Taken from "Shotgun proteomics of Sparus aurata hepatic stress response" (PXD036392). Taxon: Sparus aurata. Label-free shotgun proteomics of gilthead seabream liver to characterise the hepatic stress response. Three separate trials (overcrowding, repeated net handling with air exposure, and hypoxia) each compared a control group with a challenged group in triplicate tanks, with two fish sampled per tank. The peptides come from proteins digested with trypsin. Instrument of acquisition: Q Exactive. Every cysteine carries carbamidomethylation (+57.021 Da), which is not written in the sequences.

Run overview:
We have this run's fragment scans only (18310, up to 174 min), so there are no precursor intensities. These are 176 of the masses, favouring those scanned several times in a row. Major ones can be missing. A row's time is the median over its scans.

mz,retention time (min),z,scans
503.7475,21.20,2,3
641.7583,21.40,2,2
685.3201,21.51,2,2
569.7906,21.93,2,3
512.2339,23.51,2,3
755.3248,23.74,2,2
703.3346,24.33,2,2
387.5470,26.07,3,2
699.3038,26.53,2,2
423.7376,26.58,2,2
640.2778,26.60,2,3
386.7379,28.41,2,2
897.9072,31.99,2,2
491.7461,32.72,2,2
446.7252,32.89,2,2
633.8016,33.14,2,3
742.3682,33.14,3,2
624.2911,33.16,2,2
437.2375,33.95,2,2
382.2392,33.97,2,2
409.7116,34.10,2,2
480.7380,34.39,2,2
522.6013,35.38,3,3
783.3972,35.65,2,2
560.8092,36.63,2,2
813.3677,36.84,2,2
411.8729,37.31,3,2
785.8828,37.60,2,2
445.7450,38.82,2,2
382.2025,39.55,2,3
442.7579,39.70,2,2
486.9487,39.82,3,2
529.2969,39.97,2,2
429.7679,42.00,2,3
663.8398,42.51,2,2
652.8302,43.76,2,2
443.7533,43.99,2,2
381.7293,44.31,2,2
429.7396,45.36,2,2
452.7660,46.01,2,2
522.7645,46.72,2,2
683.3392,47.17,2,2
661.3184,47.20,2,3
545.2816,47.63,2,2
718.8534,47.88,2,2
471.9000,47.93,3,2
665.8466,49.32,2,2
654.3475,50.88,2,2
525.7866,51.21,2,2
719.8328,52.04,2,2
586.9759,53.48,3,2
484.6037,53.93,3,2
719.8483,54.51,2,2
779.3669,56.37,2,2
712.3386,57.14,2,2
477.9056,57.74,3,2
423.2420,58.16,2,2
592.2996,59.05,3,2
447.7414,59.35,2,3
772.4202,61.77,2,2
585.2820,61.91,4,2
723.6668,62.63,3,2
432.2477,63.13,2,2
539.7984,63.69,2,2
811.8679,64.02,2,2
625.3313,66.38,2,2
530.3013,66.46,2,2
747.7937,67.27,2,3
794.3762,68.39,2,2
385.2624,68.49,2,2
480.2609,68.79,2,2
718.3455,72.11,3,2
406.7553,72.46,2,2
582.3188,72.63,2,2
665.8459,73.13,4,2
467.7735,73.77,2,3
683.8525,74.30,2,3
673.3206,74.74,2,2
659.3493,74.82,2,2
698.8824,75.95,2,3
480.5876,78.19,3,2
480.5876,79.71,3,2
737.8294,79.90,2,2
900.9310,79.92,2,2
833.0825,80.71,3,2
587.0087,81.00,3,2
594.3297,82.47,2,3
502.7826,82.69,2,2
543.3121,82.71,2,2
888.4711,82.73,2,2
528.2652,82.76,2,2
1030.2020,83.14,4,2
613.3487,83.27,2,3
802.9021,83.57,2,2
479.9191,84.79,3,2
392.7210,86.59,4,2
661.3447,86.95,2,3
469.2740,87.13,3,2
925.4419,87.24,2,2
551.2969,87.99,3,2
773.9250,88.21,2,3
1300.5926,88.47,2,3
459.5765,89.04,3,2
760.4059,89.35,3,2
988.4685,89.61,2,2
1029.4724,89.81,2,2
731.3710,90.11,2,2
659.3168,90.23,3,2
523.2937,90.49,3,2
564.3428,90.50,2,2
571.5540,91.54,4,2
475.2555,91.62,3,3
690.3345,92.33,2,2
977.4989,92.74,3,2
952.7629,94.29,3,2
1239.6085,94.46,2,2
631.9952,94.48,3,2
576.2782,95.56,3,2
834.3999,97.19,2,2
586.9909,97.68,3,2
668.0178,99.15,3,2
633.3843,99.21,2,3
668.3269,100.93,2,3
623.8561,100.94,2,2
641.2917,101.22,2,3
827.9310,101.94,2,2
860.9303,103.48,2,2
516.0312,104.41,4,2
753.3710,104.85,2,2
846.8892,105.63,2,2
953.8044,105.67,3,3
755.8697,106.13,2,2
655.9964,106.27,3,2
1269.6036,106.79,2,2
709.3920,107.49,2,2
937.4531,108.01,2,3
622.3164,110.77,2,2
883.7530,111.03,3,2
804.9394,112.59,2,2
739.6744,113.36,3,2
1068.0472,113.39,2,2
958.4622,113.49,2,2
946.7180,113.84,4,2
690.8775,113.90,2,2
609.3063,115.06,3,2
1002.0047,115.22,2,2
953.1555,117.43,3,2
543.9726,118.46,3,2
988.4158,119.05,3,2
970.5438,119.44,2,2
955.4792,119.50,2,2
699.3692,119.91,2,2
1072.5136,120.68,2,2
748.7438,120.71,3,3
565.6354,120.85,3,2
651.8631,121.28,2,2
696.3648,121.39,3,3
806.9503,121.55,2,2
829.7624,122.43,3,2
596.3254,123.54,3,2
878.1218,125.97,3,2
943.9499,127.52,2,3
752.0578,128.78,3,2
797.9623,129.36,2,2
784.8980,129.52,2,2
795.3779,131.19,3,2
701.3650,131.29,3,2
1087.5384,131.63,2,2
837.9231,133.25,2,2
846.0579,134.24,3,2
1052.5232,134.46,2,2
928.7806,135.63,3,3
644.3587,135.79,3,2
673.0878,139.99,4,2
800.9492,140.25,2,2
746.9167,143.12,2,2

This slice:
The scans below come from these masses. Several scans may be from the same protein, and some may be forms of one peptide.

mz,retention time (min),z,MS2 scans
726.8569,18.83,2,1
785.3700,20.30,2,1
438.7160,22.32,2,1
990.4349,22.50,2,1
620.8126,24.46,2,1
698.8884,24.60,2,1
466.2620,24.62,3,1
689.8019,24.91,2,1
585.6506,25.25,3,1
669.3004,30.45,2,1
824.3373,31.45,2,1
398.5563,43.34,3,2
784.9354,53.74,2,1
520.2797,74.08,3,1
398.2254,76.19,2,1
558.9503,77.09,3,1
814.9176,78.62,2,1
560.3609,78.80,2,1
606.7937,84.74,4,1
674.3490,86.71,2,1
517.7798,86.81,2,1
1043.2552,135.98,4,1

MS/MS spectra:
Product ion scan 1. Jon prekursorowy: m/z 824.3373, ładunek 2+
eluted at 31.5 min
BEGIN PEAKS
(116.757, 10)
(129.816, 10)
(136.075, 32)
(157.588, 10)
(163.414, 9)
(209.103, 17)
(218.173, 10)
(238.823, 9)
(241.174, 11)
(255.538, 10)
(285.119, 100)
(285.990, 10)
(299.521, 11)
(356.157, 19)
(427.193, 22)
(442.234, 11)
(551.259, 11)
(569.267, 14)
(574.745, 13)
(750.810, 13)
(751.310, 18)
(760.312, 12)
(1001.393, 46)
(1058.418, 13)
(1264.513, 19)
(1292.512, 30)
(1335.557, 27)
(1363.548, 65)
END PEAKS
Peptide: SGSYRDGYDGYAAHE, 0.99
Protein: Cold inducible RNA binding protein a (cirbpa, A0A671WTP3)
Assignments:
285.119,y2
1363.548,b13
1001.393,b9
136.075,imm. Y
1292.512,b12
1335.557,a13
427.193,y4
356.157,y3
1264.513,a12
751.310,b14++ M+1
209.103,int. AH
1058.418,b10
750.810,b14++
551.259,b5

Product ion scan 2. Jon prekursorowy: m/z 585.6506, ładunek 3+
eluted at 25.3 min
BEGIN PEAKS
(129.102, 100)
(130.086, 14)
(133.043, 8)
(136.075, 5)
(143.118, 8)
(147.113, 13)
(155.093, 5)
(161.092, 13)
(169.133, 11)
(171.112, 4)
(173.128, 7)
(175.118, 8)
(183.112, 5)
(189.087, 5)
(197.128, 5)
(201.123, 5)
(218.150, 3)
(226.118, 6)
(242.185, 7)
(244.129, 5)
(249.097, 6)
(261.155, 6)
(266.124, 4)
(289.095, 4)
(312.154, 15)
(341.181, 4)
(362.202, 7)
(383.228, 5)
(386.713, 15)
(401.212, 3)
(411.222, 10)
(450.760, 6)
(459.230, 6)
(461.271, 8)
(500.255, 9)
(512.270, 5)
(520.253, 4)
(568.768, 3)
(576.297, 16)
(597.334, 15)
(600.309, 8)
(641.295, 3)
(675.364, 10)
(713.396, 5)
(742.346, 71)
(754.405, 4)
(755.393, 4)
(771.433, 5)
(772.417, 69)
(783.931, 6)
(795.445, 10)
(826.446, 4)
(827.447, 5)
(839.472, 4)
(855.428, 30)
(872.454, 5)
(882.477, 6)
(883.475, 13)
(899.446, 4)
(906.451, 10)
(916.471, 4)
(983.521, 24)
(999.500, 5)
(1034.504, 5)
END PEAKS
Peptide: TSGGRPADLKPVDVTNK, 0.99
Protein: Caldesmon 1b (A0A671WYI9)
Assignments:
129.102,y1-H2O
742.346,b8
772.417,y7
855.428,b9
983.521,b10
576.297,y5
312.154,int. PVD
386.713,y7++
130.086,y1-NH3
147.113,y1
161.092,a2
169.133,int. PV-CO
675.364,y6
411.222,int. PVDV
461.271,y4
362.202,y3
242.185,int. LK
173.128,int. VT-CO
783.931,y15++
459.230,b5
261.155,y2
450.760,y8++
189.087,b2
512.270,int. PVDVT
201.123,int. VT
827.447,y16++
244.129,y2-NH3
197.128,int. PV
183.112,int. VT-H2O
754.405,y7-H2O
755.393,y7-NH3

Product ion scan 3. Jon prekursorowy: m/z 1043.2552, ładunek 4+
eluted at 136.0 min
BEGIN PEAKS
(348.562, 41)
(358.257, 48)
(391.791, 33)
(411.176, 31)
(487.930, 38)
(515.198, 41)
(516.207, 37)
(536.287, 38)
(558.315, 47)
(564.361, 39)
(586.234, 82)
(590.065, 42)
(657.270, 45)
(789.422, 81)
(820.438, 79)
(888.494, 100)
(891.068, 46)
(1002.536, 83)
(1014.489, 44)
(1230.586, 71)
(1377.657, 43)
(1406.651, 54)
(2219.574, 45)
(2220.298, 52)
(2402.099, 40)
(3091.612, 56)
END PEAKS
Peptide: no confident match

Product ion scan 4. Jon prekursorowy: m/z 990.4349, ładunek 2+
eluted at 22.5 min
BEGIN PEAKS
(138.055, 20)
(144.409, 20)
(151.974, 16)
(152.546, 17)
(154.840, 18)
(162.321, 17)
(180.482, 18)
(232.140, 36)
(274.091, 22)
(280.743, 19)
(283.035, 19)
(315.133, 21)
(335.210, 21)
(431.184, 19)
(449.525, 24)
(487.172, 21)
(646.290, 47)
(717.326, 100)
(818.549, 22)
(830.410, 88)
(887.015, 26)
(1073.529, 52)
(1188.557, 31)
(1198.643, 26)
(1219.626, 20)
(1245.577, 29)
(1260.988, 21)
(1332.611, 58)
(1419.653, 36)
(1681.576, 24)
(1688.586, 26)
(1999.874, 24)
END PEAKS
Peptide: GSQGSGSSSGDSGVIANGQDGR, 0.90
Protein: H-2 class I histocompatibility antigen, L-D alpha chain-like (LOC115578632, A0A671TLP0)
Assignments:
717.326,y7
830.410,y8
1332.611,y14
1073.529,y11
646.290,y6
1419.653,y15
232.140,y2
1188.557,y12
1245.577,y13

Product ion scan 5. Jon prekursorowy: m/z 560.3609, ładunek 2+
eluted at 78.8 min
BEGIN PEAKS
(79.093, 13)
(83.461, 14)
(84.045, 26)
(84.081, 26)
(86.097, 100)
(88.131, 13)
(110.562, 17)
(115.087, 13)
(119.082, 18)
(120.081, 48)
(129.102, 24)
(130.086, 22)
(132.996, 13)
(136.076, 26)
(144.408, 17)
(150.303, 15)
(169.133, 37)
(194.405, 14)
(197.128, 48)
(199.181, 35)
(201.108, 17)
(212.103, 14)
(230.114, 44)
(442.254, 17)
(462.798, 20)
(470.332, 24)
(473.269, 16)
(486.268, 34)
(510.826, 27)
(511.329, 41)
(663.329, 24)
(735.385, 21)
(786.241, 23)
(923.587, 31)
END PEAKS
Peptide: VPPVAVSPLIK, 0.90
Protein: ATP synthase F(0) complex subunit e, mitochondrial (ATP5I, A0A2D1CM79)
Assignments:
86.097,imm. L/I
197.128,b2
169.133,a2
923.587,y9
510.826,y10++
84.081,imm. K-NH3
129.102,y1-H2O
470.332,y4
130.086,y1-NH3

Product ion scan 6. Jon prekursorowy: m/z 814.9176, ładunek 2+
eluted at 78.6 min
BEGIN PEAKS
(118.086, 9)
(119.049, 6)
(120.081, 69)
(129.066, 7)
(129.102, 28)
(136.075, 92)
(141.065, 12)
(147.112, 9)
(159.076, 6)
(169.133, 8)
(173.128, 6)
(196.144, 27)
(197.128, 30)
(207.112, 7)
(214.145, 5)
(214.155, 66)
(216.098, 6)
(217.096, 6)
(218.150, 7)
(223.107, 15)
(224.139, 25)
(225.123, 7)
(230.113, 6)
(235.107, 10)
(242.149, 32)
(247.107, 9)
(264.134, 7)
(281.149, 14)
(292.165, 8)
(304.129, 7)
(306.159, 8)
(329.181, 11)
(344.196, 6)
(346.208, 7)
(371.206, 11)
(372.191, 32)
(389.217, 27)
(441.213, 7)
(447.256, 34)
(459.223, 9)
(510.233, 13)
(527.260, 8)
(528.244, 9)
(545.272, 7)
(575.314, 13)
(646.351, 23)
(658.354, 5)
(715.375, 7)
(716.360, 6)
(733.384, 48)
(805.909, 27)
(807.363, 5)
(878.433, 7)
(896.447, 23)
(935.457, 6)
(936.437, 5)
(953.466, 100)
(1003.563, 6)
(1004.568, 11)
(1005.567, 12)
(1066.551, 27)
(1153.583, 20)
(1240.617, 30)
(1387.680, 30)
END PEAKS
Peptide: QLFSSLGYSAQTQAK, 0.99
Protein: Serpin peptidase inhibitor, clade A (alpha-1 antiproteinase, antitrypsin), member 1 (SERPINA4, A0A671VHN9)
Assignments:
953.466,y9
136.075,imm. Y
120.081,imm. F
214.155,a2
733.384,b7
447.256,y4
242.149,b2
372.191,b3-NH3
1240.617,y12
1387.680,y13
129.102,y1-H2O
1066.551,y10
389.217,b3
805.909,p-H2O++
224.139,b2-H2O
646.351,y6
896.447,b8
1153.583,y11
575.314,y5
141.065,int. SA-H2O
371.206,b3-H2O
329.181,y3-NH3
235.107,int. FS
459.223,b4-NH3
147.112,y1
878.433,b8-H2O
346.208,y3
218.150,y2
225.123,b2-NH3
715.375,b7-H2O
545.272,b5-H2O
207.112,int. FS-CO
230.113,int. QT
935.457,y9-H2O
217.096,int. FS-H2O
716.360,b7-NH3
159.076,int. SA
936.437,y9-NH3
658.354,b6-H2O

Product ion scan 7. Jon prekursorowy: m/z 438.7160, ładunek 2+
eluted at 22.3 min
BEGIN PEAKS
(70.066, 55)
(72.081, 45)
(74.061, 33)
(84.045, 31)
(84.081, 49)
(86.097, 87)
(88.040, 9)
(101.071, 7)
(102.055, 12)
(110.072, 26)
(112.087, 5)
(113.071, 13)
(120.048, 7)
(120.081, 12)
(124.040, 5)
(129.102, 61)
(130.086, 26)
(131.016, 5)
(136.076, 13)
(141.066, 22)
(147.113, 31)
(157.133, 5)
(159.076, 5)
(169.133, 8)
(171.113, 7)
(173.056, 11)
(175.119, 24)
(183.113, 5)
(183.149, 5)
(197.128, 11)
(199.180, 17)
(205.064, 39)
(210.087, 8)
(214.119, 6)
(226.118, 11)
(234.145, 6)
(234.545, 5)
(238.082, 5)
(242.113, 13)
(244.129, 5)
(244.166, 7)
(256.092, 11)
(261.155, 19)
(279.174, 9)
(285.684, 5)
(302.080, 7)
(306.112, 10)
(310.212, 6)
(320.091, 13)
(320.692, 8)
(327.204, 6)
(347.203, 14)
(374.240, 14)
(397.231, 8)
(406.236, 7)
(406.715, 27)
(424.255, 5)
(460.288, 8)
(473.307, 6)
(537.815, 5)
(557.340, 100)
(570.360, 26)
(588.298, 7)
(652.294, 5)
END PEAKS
Peptide: DGM[+15.9949]PLTAR, 0.98
Protein: Peroxiredoxin-6 (prdx6, A0A671V7L5)
Assignments:
557.340,y5
86.097,imm. L/I
70.066,imm. P
74.061,imm. T
406.715,p-CH4SO++
175.119,y1
347.203,y3
320.091,b3
173.056,b2
256.092,b3-CH4SO
88.040,a1
279.174,y5++
460.288,y4
302.080,b3-H2O
112.087,imm. R-NH3

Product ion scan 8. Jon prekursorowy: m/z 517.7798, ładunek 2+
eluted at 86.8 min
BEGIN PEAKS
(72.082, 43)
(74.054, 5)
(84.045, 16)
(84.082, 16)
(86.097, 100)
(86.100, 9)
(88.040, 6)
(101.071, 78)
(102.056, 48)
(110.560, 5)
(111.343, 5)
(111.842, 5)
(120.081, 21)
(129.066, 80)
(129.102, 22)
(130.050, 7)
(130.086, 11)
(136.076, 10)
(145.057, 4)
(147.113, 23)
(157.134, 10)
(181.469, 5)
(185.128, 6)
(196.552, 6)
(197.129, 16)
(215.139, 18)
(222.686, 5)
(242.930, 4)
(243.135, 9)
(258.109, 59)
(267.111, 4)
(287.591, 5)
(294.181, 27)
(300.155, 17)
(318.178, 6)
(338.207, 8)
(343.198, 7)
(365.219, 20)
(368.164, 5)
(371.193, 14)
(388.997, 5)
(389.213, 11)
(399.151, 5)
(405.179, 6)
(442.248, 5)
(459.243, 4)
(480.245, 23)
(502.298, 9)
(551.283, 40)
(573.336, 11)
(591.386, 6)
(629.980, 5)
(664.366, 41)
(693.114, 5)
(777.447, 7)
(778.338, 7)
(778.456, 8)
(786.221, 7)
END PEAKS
Peptide: GAEILADAFK, 0.99
Protein: Dimethylarginine dimethylaminohydrolase 1 (DDAH1, A0A671Y2H0)
Assignments:
86.097,imm. L/I
129.066,b2
101.071,a2
258.109,b3
102.056,imm. E
664.366,y6
551.283,y5
294.181,y2
480.245,y4
147.113,y1
129.102,y1-H2O
120.081,imm. F
365.219,y3
215.139,int. EI-CO
300.155,int. LAD
84.045,imm. E-H2O
84.082,imm. K-NH3
371.193,b4
130.086,y1-NH3
157.134,int. LA-CO
243.135,int. EI
777.447,y7
343.198,a4
185.128,int. LA
405.179,int. ADAF
88.040,imm. D

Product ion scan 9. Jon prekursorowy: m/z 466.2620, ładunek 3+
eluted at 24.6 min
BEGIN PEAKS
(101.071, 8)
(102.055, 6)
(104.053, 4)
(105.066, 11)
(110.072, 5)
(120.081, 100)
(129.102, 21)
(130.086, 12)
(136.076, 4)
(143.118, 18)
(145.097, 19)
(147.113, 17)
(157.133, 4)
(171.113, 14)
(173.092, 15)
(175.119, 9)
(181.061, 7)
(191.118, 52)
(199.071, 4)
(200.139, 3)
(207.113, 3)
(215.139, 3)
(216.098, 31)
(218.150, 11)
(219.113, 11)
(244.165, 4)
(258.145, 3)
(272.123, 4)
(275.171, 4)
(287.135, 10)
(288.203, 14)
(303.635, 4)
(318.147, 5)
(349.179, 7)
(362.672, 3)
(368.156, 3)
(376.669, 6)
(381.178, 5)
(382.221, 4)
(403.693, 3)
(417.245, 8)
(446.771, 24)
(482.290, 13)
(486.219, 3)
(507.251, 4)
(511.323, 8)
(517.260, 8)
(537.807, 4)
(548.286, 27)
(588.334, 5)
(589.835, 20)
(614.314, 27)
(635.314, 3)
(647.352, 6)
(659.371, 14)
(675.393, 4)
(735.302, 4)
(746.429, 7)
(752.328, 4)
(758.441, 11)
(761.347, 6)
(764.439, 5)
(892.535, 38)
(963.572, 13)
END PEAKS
Peptide: AFSQAPQRPPVAK, 0.99
Protein: Microtubule-associated protein RP/EB family member 1 (MAPRE1, A0A671Z0T7)
Assignments:
120.081,imm. F
191.118,a2
892.535,y8
216.098,int. SQ
446.771,y8++
129.102,y1-H2O
589.835,y11++
143.118,int. VA-CO
147.113,y1
171.113,int. VA
963.572,y9
482.290,y9++
130.086,y1-NH3
219.113,b2
218.150,y2
287.135,int. SQA
101.071,imm. Q
511.323,y5
382.221,int. PQR
675.393,int. PQRPPV
537.807,y10-NH3++
200.139,y2-H2O
Likely interfering peptide: KNHENEVMELR [z=3] - y1 175.119, y2 288.203, y3 417.245, y4 548.286, y5 647.352, b6 752.328

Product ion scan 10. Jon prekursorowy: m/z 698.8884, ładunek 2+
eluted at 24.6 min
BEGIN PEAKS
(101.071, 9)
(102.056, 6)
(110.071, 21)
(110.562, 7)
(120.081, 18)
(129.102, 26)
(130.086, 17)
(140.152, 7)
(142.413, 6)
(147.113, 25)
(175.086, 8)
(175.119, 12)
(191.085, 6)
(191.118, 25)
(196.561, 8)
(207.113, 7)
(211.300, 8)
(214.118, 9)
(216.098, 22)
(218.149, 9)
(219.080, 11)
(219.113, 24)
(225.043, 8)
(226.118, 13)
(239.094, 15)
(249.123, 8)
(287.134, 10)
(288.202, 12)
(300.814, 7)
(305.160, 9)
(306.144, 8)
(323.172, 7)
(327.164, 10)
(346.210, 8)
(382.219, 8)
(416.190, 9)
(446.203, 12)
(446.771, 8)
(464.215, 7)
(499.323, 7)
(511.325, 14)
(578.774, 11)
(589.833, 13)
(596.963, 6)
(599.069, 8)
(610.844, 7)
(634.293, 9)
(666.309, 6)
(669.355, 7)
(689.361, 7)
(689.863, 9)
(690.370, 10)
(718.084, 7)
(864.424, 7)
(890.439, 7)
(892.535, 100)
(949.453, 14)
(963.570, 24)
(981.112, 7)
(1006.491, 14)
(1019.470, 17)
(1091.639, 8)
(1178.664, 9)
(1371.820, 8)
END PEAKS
Same neutral mass as scan 9, in a different charge state and at about the same time. Recurring here: scan 9's b2, y1, y2, y5, y8, y8++, y9 and y11++.
Peptide: AFSQAPQRPPVAK, 0.99
Protein: Microtubule-associated protein RP/EB family member 1 (MAPRE1, A0A671Z0T7)
Assignments:
892.535,y8
129.102,y1-H2O
191.118,a2
147.113,y1
963.570,y9
219.113,b2
216.098,int. SQ
120.081,imm. F
130.086,y1-NH3
511.325,y5
589.833,y11++
226.118,int. PQ
287.134,int. SQA
690.370,p-NH3++
1178.664,y11
416.190,b4-H2O
101.071,imm. Q
218.149,y2
446.771,y8++
306.144,b3
1091.639,y10
382.219,int. PQR

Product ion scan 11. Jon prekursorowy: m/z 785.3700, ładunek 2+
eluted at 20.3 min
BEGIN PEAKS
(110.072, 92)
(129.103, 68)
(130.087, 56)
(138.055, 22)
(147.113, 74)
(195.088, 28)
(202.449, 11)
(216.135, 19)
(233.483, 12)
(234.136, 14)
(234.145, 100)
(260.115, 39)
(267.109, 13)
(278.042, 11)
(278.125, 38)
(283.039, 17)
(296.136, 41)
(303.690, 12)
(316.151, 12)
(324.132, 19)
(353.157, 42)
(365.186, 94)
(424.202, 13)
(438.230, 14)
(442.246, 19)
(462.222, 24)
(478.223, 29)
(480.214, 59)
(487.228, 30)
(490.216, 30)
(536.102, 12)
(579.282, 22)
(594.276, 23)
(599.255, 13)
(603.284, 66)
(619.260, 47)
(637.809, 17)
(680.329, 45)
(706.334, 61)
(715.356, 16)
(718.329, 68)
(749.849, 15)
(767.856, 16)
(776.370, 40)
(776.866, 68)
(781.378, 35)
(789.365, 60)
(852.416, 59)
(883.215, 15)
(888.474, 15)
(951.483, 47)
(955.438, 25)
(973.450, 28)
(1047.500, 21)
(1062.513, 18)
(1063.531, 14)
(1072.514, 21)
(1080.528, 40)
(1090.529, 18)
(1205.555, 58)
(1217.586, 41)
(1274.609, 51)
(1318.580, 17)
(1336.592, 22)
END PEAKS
Peptide: unidentified

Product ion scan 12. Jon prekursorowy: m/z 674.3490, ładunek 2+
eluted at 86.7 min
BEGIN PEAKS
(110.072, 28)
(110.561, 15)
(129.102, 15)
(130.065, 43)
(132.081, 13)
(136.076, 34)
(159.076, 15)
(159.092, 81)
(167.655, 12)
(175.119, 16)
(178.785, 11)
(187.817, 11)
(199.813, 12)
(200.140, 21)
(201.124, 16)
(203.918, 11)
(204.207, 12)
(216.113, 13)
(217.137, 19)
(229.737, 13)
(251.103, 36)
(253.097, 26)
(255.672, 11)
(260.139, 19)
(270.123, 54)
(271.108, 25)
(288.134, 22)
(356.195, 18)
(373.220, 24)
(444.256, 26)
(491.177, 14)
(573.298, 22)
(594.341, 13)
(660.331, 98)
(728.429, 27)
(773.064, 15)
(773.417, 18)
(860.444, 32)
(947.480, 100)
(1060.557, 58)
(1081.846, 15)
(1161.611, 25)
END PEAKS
Peptide: WTISSLSEAPTR, 0.99
Protein: MICOS complex subunit MIC13 (MICOS13, A0A671UK16)
Assignments:
947.480,y9
660.331,y6
159.092,imm. W
1060.557,y10
270.123,b2-H2O
860.444,y8
444.256,y4
1161.611,y11
373.220,y3
573.298,y5
288.134,b2
260.139,a2
356.195,y3-NH3
773.417,y7
175.119,y1
201.124,int. IS

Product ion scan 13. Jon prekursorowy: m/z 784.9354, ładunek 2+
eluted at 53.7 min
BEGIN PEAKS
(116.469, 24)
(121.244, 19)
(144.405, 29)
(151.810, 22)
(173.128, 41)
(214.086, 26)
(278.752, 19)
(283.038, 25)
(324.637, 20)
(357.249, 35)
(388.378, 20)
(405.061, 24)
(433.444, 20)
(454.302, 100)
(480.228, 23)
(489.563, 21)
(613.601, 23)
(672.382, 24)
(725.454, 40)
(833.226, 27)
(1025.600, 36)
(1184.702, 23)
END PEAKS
Peptide: SIGGTQTQAVTAPPLK, 0.90
Protein: Polymerase (DNA-directed), delta interacting protein 3 (poldip3, A0A671UKT3)
Assignments:
454.302,y4
173.128,a2
725.454,y7
1025.600,y10
357.249,y3

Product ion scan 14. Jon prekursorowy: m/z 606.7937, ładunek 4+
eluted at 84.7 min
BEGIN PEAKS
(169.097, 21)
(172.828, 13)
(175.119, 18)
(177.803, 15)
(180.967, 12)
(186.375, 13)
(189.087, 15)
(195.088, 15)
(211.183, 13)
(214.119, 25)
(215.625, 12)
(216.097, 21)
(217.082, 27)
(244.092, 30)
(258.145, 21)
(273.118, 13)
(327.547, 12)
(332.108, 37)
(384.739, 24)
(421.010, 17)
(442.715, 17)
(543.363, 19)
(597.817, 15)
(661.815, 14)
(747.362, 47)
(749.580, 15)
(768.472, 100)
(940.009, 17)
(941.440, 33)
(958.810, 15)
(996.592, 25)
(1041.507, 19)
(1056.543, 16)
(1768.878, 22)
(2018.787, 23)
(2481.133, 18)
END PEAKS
Peptide: VNEAYQHLFHMLGHSQQEQK, 0.90
Protein: Serpin peptidase inhibitor, clade A (alpha-1 antiproteinase, antitrypsin), member 1 (SERPINA4, A0A671VHN9)
Assignments:
747.362,y6
941.440,y8
214.119,b2
258.145,y2-NH3
1041.507,y17++
442.715,y7++
661.815,y11++

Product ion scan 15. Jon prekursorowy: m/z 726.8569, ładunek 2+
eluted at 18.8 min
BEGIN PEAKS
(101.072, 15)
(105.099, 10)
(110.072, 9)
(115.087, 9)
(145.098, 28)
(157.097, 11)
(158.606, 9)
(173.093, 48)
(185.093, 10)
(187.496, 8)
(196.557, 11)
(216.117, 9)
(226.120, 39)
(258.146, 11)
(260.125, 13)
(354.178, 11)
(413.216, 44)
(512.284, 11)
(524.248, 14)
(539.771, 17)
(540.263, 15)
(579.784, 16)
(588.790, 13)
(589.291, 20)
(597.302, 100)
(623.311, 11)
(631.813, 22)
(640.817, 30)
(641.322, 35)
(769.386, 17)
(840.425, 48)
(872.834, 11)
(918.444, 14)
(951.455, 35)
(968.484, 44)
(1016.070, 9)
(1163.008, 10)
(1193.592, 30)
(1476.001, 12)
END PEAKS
Peptide: TASPQQAQEVHEK, 0.99
Protein: Triosephosphate isomerase (TPI1, A0A671Y7U2)
Assignments:
597.302,y10++
173.093,b2
840.425,y7
413.216,y3
968.484,y8
226.120,int. PQ
641.322,y5
951.455,y8-NH3
1193.592,y10
640.817,y11++
145.098,a2
631.813,y11-H2O++
589.291,b11++
539.771,y9-H2O++
769.386,y6
540.263,y9-NH3++
101.072,imm. Q
260.125,b3
588.790,y10-NH3++
258.146,y2-H2O
157.097,int. SP-CO
512.284,y4
354.178,int. PQQ
623.311,y5-H2O
185.093,int. SP
110.072,imm. H

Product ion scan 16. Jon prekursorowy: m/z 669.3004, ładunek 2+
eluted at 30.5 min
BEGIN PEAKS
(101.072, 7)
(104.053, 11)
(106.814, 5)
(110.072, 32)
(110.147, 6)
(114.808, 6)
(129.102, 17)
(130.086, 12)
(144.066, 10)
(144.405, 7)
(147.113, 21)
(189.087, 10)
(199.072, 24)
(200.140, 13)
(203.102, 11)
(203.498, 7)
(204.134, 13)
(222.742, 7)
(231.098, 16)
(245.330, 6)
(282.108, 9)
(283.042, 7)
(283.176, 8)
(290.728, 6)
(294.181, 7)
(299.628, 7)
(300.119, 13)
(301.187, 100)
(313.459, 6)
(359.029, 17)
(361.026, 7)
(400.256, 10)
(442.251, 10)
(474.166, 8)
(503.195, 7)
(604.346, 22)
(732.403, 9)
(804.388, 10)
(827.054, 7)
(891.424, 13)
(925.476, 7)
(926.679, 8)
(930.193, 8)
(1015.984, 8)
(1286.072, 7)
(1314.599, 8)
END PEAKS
Peptide: DTTESGSEMVPGK, 0.99
Protein: Regulator of chromosome condensation 1 (RCC1, A0A671W5U6)
Assignments:
301.187,y3
199.072,b2-H2O
147.113,y1
129.102,y1-H2O
231.098,int. TE
891.424,y9
300.119,b3-H2O
204.134,y2
130.086,y1-NH3
104.053,imm. M
203.102,int. TT
400.256,y4
804.388,y8
189.087,a2
283.176,y3-H2O

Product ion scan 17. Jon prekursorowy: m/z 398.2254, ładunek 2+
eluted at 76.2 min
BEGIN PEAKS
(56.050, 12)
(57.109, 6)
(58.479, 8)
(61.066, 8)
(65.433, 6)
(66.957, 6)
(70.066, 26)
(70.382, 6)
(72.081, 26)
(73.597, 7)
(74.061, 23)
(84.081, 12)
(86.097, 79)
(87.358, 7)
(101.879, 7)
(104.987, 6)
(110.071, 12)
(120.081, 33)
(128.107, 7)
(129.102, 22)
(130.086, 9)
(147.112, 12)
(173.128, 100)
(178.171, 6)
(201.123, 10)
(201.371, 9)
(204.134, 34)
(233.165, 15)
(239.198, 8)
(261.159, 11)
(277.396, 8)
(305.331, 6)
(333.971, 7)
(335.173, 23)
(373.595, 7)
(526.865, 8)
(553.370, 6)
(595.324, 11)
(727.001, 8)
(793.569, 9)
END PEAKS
Peptide: SILFMGK, 0.45
Protein: Serpin peptidase inhibitor, clade A (alpha-1 antiproteinase, antitrypsin), member 1 (SERPINA4, A0A671VHN9), if the peptide is right
Assignments:
173.128,a2
86.097,imm. L/I
204.134,y2
120.081,imm. F
335.173,y3
129.102,y1-H2O
233.165,int. LF-CO
147.112,y1
84.081,imm. K-NH3
261.159,int. LF
595.324,y5
201.123,b2
130.086,y1-NH3

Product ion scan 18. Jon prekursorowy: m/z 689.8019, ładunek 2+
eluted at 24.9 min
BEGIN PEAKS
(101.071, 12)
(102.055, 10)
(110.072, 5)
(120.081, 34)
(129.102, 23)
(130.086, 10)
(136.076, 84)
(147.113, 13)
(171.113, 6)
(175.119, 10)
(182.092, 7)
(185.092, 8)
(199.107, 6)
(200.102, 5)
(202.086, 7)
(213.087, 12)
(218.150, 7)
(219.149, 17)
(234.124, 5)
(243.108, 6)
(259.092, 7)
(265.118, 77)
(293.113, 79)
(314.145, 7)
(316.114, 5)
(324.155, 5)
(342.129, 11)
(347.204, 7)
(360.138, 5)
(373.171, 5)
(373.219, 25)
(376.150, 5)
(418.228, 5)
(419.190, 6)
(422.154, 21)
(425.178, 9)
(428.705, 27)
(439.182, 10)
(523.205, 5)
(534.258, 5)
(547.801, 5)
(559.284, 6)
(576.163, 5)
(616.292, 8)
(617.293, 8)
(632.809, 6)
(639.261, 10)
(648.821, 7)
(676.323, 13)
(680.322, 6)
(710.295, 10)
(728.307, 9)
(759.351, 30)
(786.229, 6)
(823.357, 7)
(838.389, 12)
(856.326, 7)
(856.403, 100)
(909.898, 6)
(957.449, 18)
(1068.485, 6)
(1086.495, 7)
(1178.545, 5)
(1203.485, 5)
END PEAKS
Peptide: YEETPPEDEAAK, 0.99
Protein: Histocompatibility (minor) 13 (HM13, A0A671YRY8)
Assignments:
856.403,y8
136.076,imm. Y
293.113,b2
265.118,a2
759.351,y7
428.705,y8++
129.102,y1-H2O
422.154,b3
957.449,y9
147.113,y1
838.389,y8-H2O
342.129,int. PED
130.086,y1-NH3
439.182,int. PPED
639.261,int. PPEDEA
102.055,imm. E
1086.495,y10
218.150,y2
259.092,int. EE
199.107,int. TP
171.113,int. TP-CO
1068.485,y10-H2O
523.205,b4
324.155,int. PPE
316.114,int. DEA
360.138,int. EET
418.228,y4

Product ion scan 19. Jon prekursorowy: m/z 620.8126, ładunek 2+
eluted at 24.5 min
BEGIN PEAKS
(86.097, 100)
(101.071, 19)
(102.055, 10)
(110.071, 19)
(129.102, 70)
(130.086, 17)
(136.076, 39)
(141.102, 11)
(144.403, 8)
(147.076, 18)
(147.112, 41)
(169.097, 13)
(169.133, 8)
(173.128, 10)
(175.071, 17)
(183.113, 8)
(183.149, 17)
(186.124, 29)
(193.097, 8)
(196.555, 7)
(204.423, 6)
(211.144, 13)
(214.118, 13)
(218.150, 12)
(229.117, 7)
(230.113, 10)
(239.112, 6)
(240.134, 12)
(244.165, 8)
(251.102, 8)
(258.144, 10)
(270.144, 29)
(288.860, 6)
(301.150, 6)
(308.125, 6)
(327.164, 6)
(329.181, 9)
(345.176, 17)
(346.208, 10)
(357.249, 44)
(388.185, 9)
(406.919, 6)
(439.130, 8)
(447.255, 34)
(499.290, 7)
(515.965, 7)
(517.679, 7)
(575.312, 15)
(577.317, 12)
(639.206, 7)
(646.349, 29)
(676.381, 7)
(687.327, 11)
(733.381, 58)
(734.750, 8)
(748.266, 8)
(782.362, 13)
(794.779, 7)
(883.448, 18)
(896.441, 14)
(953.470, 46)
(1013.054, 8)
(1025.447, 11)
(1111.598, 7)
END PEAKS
Compared with scan 6, this peptide measures about 388.21 Da lighter. Shared peaks include that scan's y1, y2, y3, y4, y5, y6 and y9. Shifted by that mass: that scan's b7 to 345.176 (b4 here).
Peptide: SSLGYSAQTQAK, 0.99
Protein: Serpin peptidase inhibitor, clade A (alpha-1 antiproteinase, antitrypsin), member 1 (SERPINA4, A0A671VHN9)
Assignments:
86.097,imm. L/I
129.102,y1-H2O
733.381,y7
953.470,y9
147.112,y1
136.076,imm. Y
447.255,y4
646.349,y6
270.144,b3-H2O
101.071,imm. Q
147.076,a2
175.071,b2
130.086,y1-NH3
345.176,b4
575.312,y5
896.441,y8
218.150,y2
240.134,int. SLG-H2O
258.144,int. SLG
230.113,int. QT
346.208,y3
329.181,y3-NH3
388.185,int. SAQT
251.102,int. YS
308.125,int. GYS
301.150,int. AQT
327.164,b4-H2O

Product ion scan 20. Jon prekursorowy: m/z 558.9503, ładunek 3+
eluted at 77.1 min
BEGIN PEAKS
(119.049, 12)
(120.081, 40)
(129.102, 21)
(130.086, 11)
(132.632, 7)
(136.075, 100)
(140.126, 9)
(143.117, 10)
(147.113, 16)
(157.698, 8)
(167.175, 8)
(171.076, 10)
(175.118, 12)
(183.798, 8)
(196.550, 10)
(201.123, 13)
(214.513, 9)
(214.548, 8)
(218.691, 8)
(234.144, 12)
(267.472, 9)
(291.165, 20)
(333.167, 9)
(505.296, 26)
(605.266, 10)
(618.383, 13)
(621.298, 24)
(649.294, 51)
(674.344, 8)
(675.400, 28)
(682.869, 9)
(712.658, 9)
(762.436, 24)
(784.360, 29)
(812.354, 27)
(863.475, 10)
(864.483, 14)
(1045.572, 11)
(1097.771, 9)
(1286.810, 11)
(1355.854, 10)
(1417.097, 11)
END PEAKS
Peptide: DRETFYTSGLTLGSK, 0.99
Protein: Profilin (PFN2, A0A671ULN2)
Assignments:
136.075,imm. Y
649.294,b5
120.081,imm. F
784.360,a6
675.400,y7
812.354,b6
505.296,y5
621.298,a5
762.436,y8
129.102,y1-H2O
291.165,y3
147.113,y1
618.383,y6
234.144,y2
130.086,y1-NH3
863.475,y9

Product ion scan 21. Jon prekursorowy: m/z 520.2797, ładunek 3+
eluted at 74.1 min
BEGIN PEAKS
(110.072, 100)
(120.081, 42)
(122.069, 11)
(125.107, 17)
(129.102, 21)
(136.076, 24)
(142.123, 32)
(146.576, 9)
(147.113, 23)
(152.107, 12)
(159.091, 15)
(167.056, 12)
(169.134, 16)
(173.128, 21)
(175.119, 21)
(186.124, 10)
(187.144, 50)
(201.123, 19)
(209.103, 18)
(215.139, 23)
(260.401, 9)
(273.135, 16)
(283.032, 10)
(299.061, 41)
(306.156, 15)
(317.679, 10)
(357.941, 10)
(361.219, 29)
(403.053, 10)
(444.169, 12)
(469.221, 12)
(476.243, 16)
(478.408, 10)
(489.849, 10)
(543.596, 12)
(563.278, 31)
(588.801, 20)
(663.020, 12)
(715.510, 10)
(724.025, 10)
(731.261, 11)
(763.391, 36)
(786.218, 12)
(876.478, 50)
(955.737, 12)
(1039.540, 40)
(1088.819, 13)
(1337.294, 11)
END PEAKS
Peptide: not identified

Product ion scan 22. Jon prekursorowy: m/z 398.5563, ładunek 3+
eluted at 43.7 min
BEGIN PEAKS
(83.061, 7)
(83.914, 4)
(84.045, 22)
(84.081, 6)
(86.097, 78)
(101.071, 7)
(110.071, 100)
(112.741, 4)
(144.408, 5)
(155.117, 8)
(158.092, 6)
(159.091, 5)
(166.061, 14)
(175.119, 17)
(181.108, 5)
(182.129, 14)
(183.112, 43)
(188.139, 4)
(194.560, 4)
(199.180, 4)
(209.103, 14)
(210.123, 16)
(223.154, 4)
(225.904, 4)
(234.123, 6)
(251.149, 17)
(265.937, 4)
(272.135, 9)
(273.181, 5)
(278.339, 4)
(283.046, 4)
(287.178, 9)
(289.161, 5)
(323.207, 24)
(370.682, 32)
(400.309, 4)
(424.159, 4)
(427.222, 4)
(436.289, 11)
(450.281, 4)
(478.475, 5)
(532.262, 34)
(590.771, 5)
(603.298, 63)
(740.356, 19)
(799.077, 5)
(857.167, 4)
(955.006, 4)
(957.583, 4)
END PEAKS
Peptide: QVIIHAGWNR, 0.99
Protein: pancreatic elastase (CELA1, A0A671UDT7)
Assignments:
110.071,imm. H
86.097,imm. L/I
603.298,y5
532.262,y4
370.682,y6++
323.207,b3-H2O
84.045,imm. Q-NH3
740.356,y6
175.119,y1
251.149,int. IH
210.123,b2-H2O
209.103,int. HA
436.289,b4-H2O
272.135,y2-NH3
287.178,b5-H2O++
101.071,a1
158.092,y1-NH3
159.091,imm. W
289.161,y2
181.108,int. HA-CO
427.222,y7++
223.154,int. IH-CO

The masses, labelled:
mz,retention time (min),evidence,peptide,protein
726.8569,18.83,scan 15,TASPQQAQEVHEK,TPI1
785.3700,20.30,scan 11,no label,-
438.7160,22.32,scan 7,DGM[+15.9949]PLTAR,prdx6
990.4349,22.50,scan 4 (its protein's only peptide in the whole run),GSQGSGSSSGDSGVIANGQDGR,"H-2 class I histocompatibility antigen, L-D alpha chain-like (A0A671TLP0) (rests on one peptide)"
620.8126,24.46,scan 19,SSLGYSAQTQAK,SERPINA4
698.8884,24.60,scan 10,AFSQAPQRPPVAK,MAPRE1
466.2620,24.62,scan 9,AFSQAPQRPPVAK,MAPRE1
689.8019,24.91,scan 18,YEETPPEDEAAK,HM13
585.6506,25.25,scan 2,TSGGRPADLKPVDVTNK,Caldesmon 1b (A0A671WYI9)
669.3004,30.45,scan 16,DTTESGSEMVPGK,RCC1
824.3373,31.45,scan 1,SGSYRDGYDGYAAHE,cirbpa
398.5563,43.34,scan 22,QVIIHAGWNR,CELA1
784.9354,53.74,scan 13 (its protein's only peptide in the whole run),SIGGTQTQAVTAPPLK,poldip3 (rests on one peptide)
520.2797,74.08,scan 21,no label,-
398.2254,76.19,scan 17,SILFMGK (only a guess),"SERPINA4, if the peptide is right"
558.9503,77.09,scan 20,DRETFYTSGLTLGSK,PFN2
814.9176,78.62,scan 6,QLFSSLGYSAQTQAK,SERPINA4
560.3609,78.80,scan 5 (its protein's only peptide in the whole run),VPPVAVSPLIK,ATP5I (rests on one peptide)
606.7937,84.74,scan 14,VNEAYQHLFHMLGHSQQEQK,SERPINA4
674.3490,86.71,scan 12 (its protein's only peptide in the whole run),WTISSLSEAPTR,MICOS13 (rests on one peptide)
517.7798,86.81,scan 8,GAEILADAFK,DDAH1
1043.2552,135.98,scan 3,no label,-

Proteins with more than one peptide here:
- Scans 6, 14 and 19: 3 peptides of Serpin peptidase inhibitor, clade A (alpha-1 antiproteinase, antitrypsin), member 1 (SERPINA4, A0A671VHN9). These scans cover residues 123-157 of its 440 residues. Scan 17 may belong here too.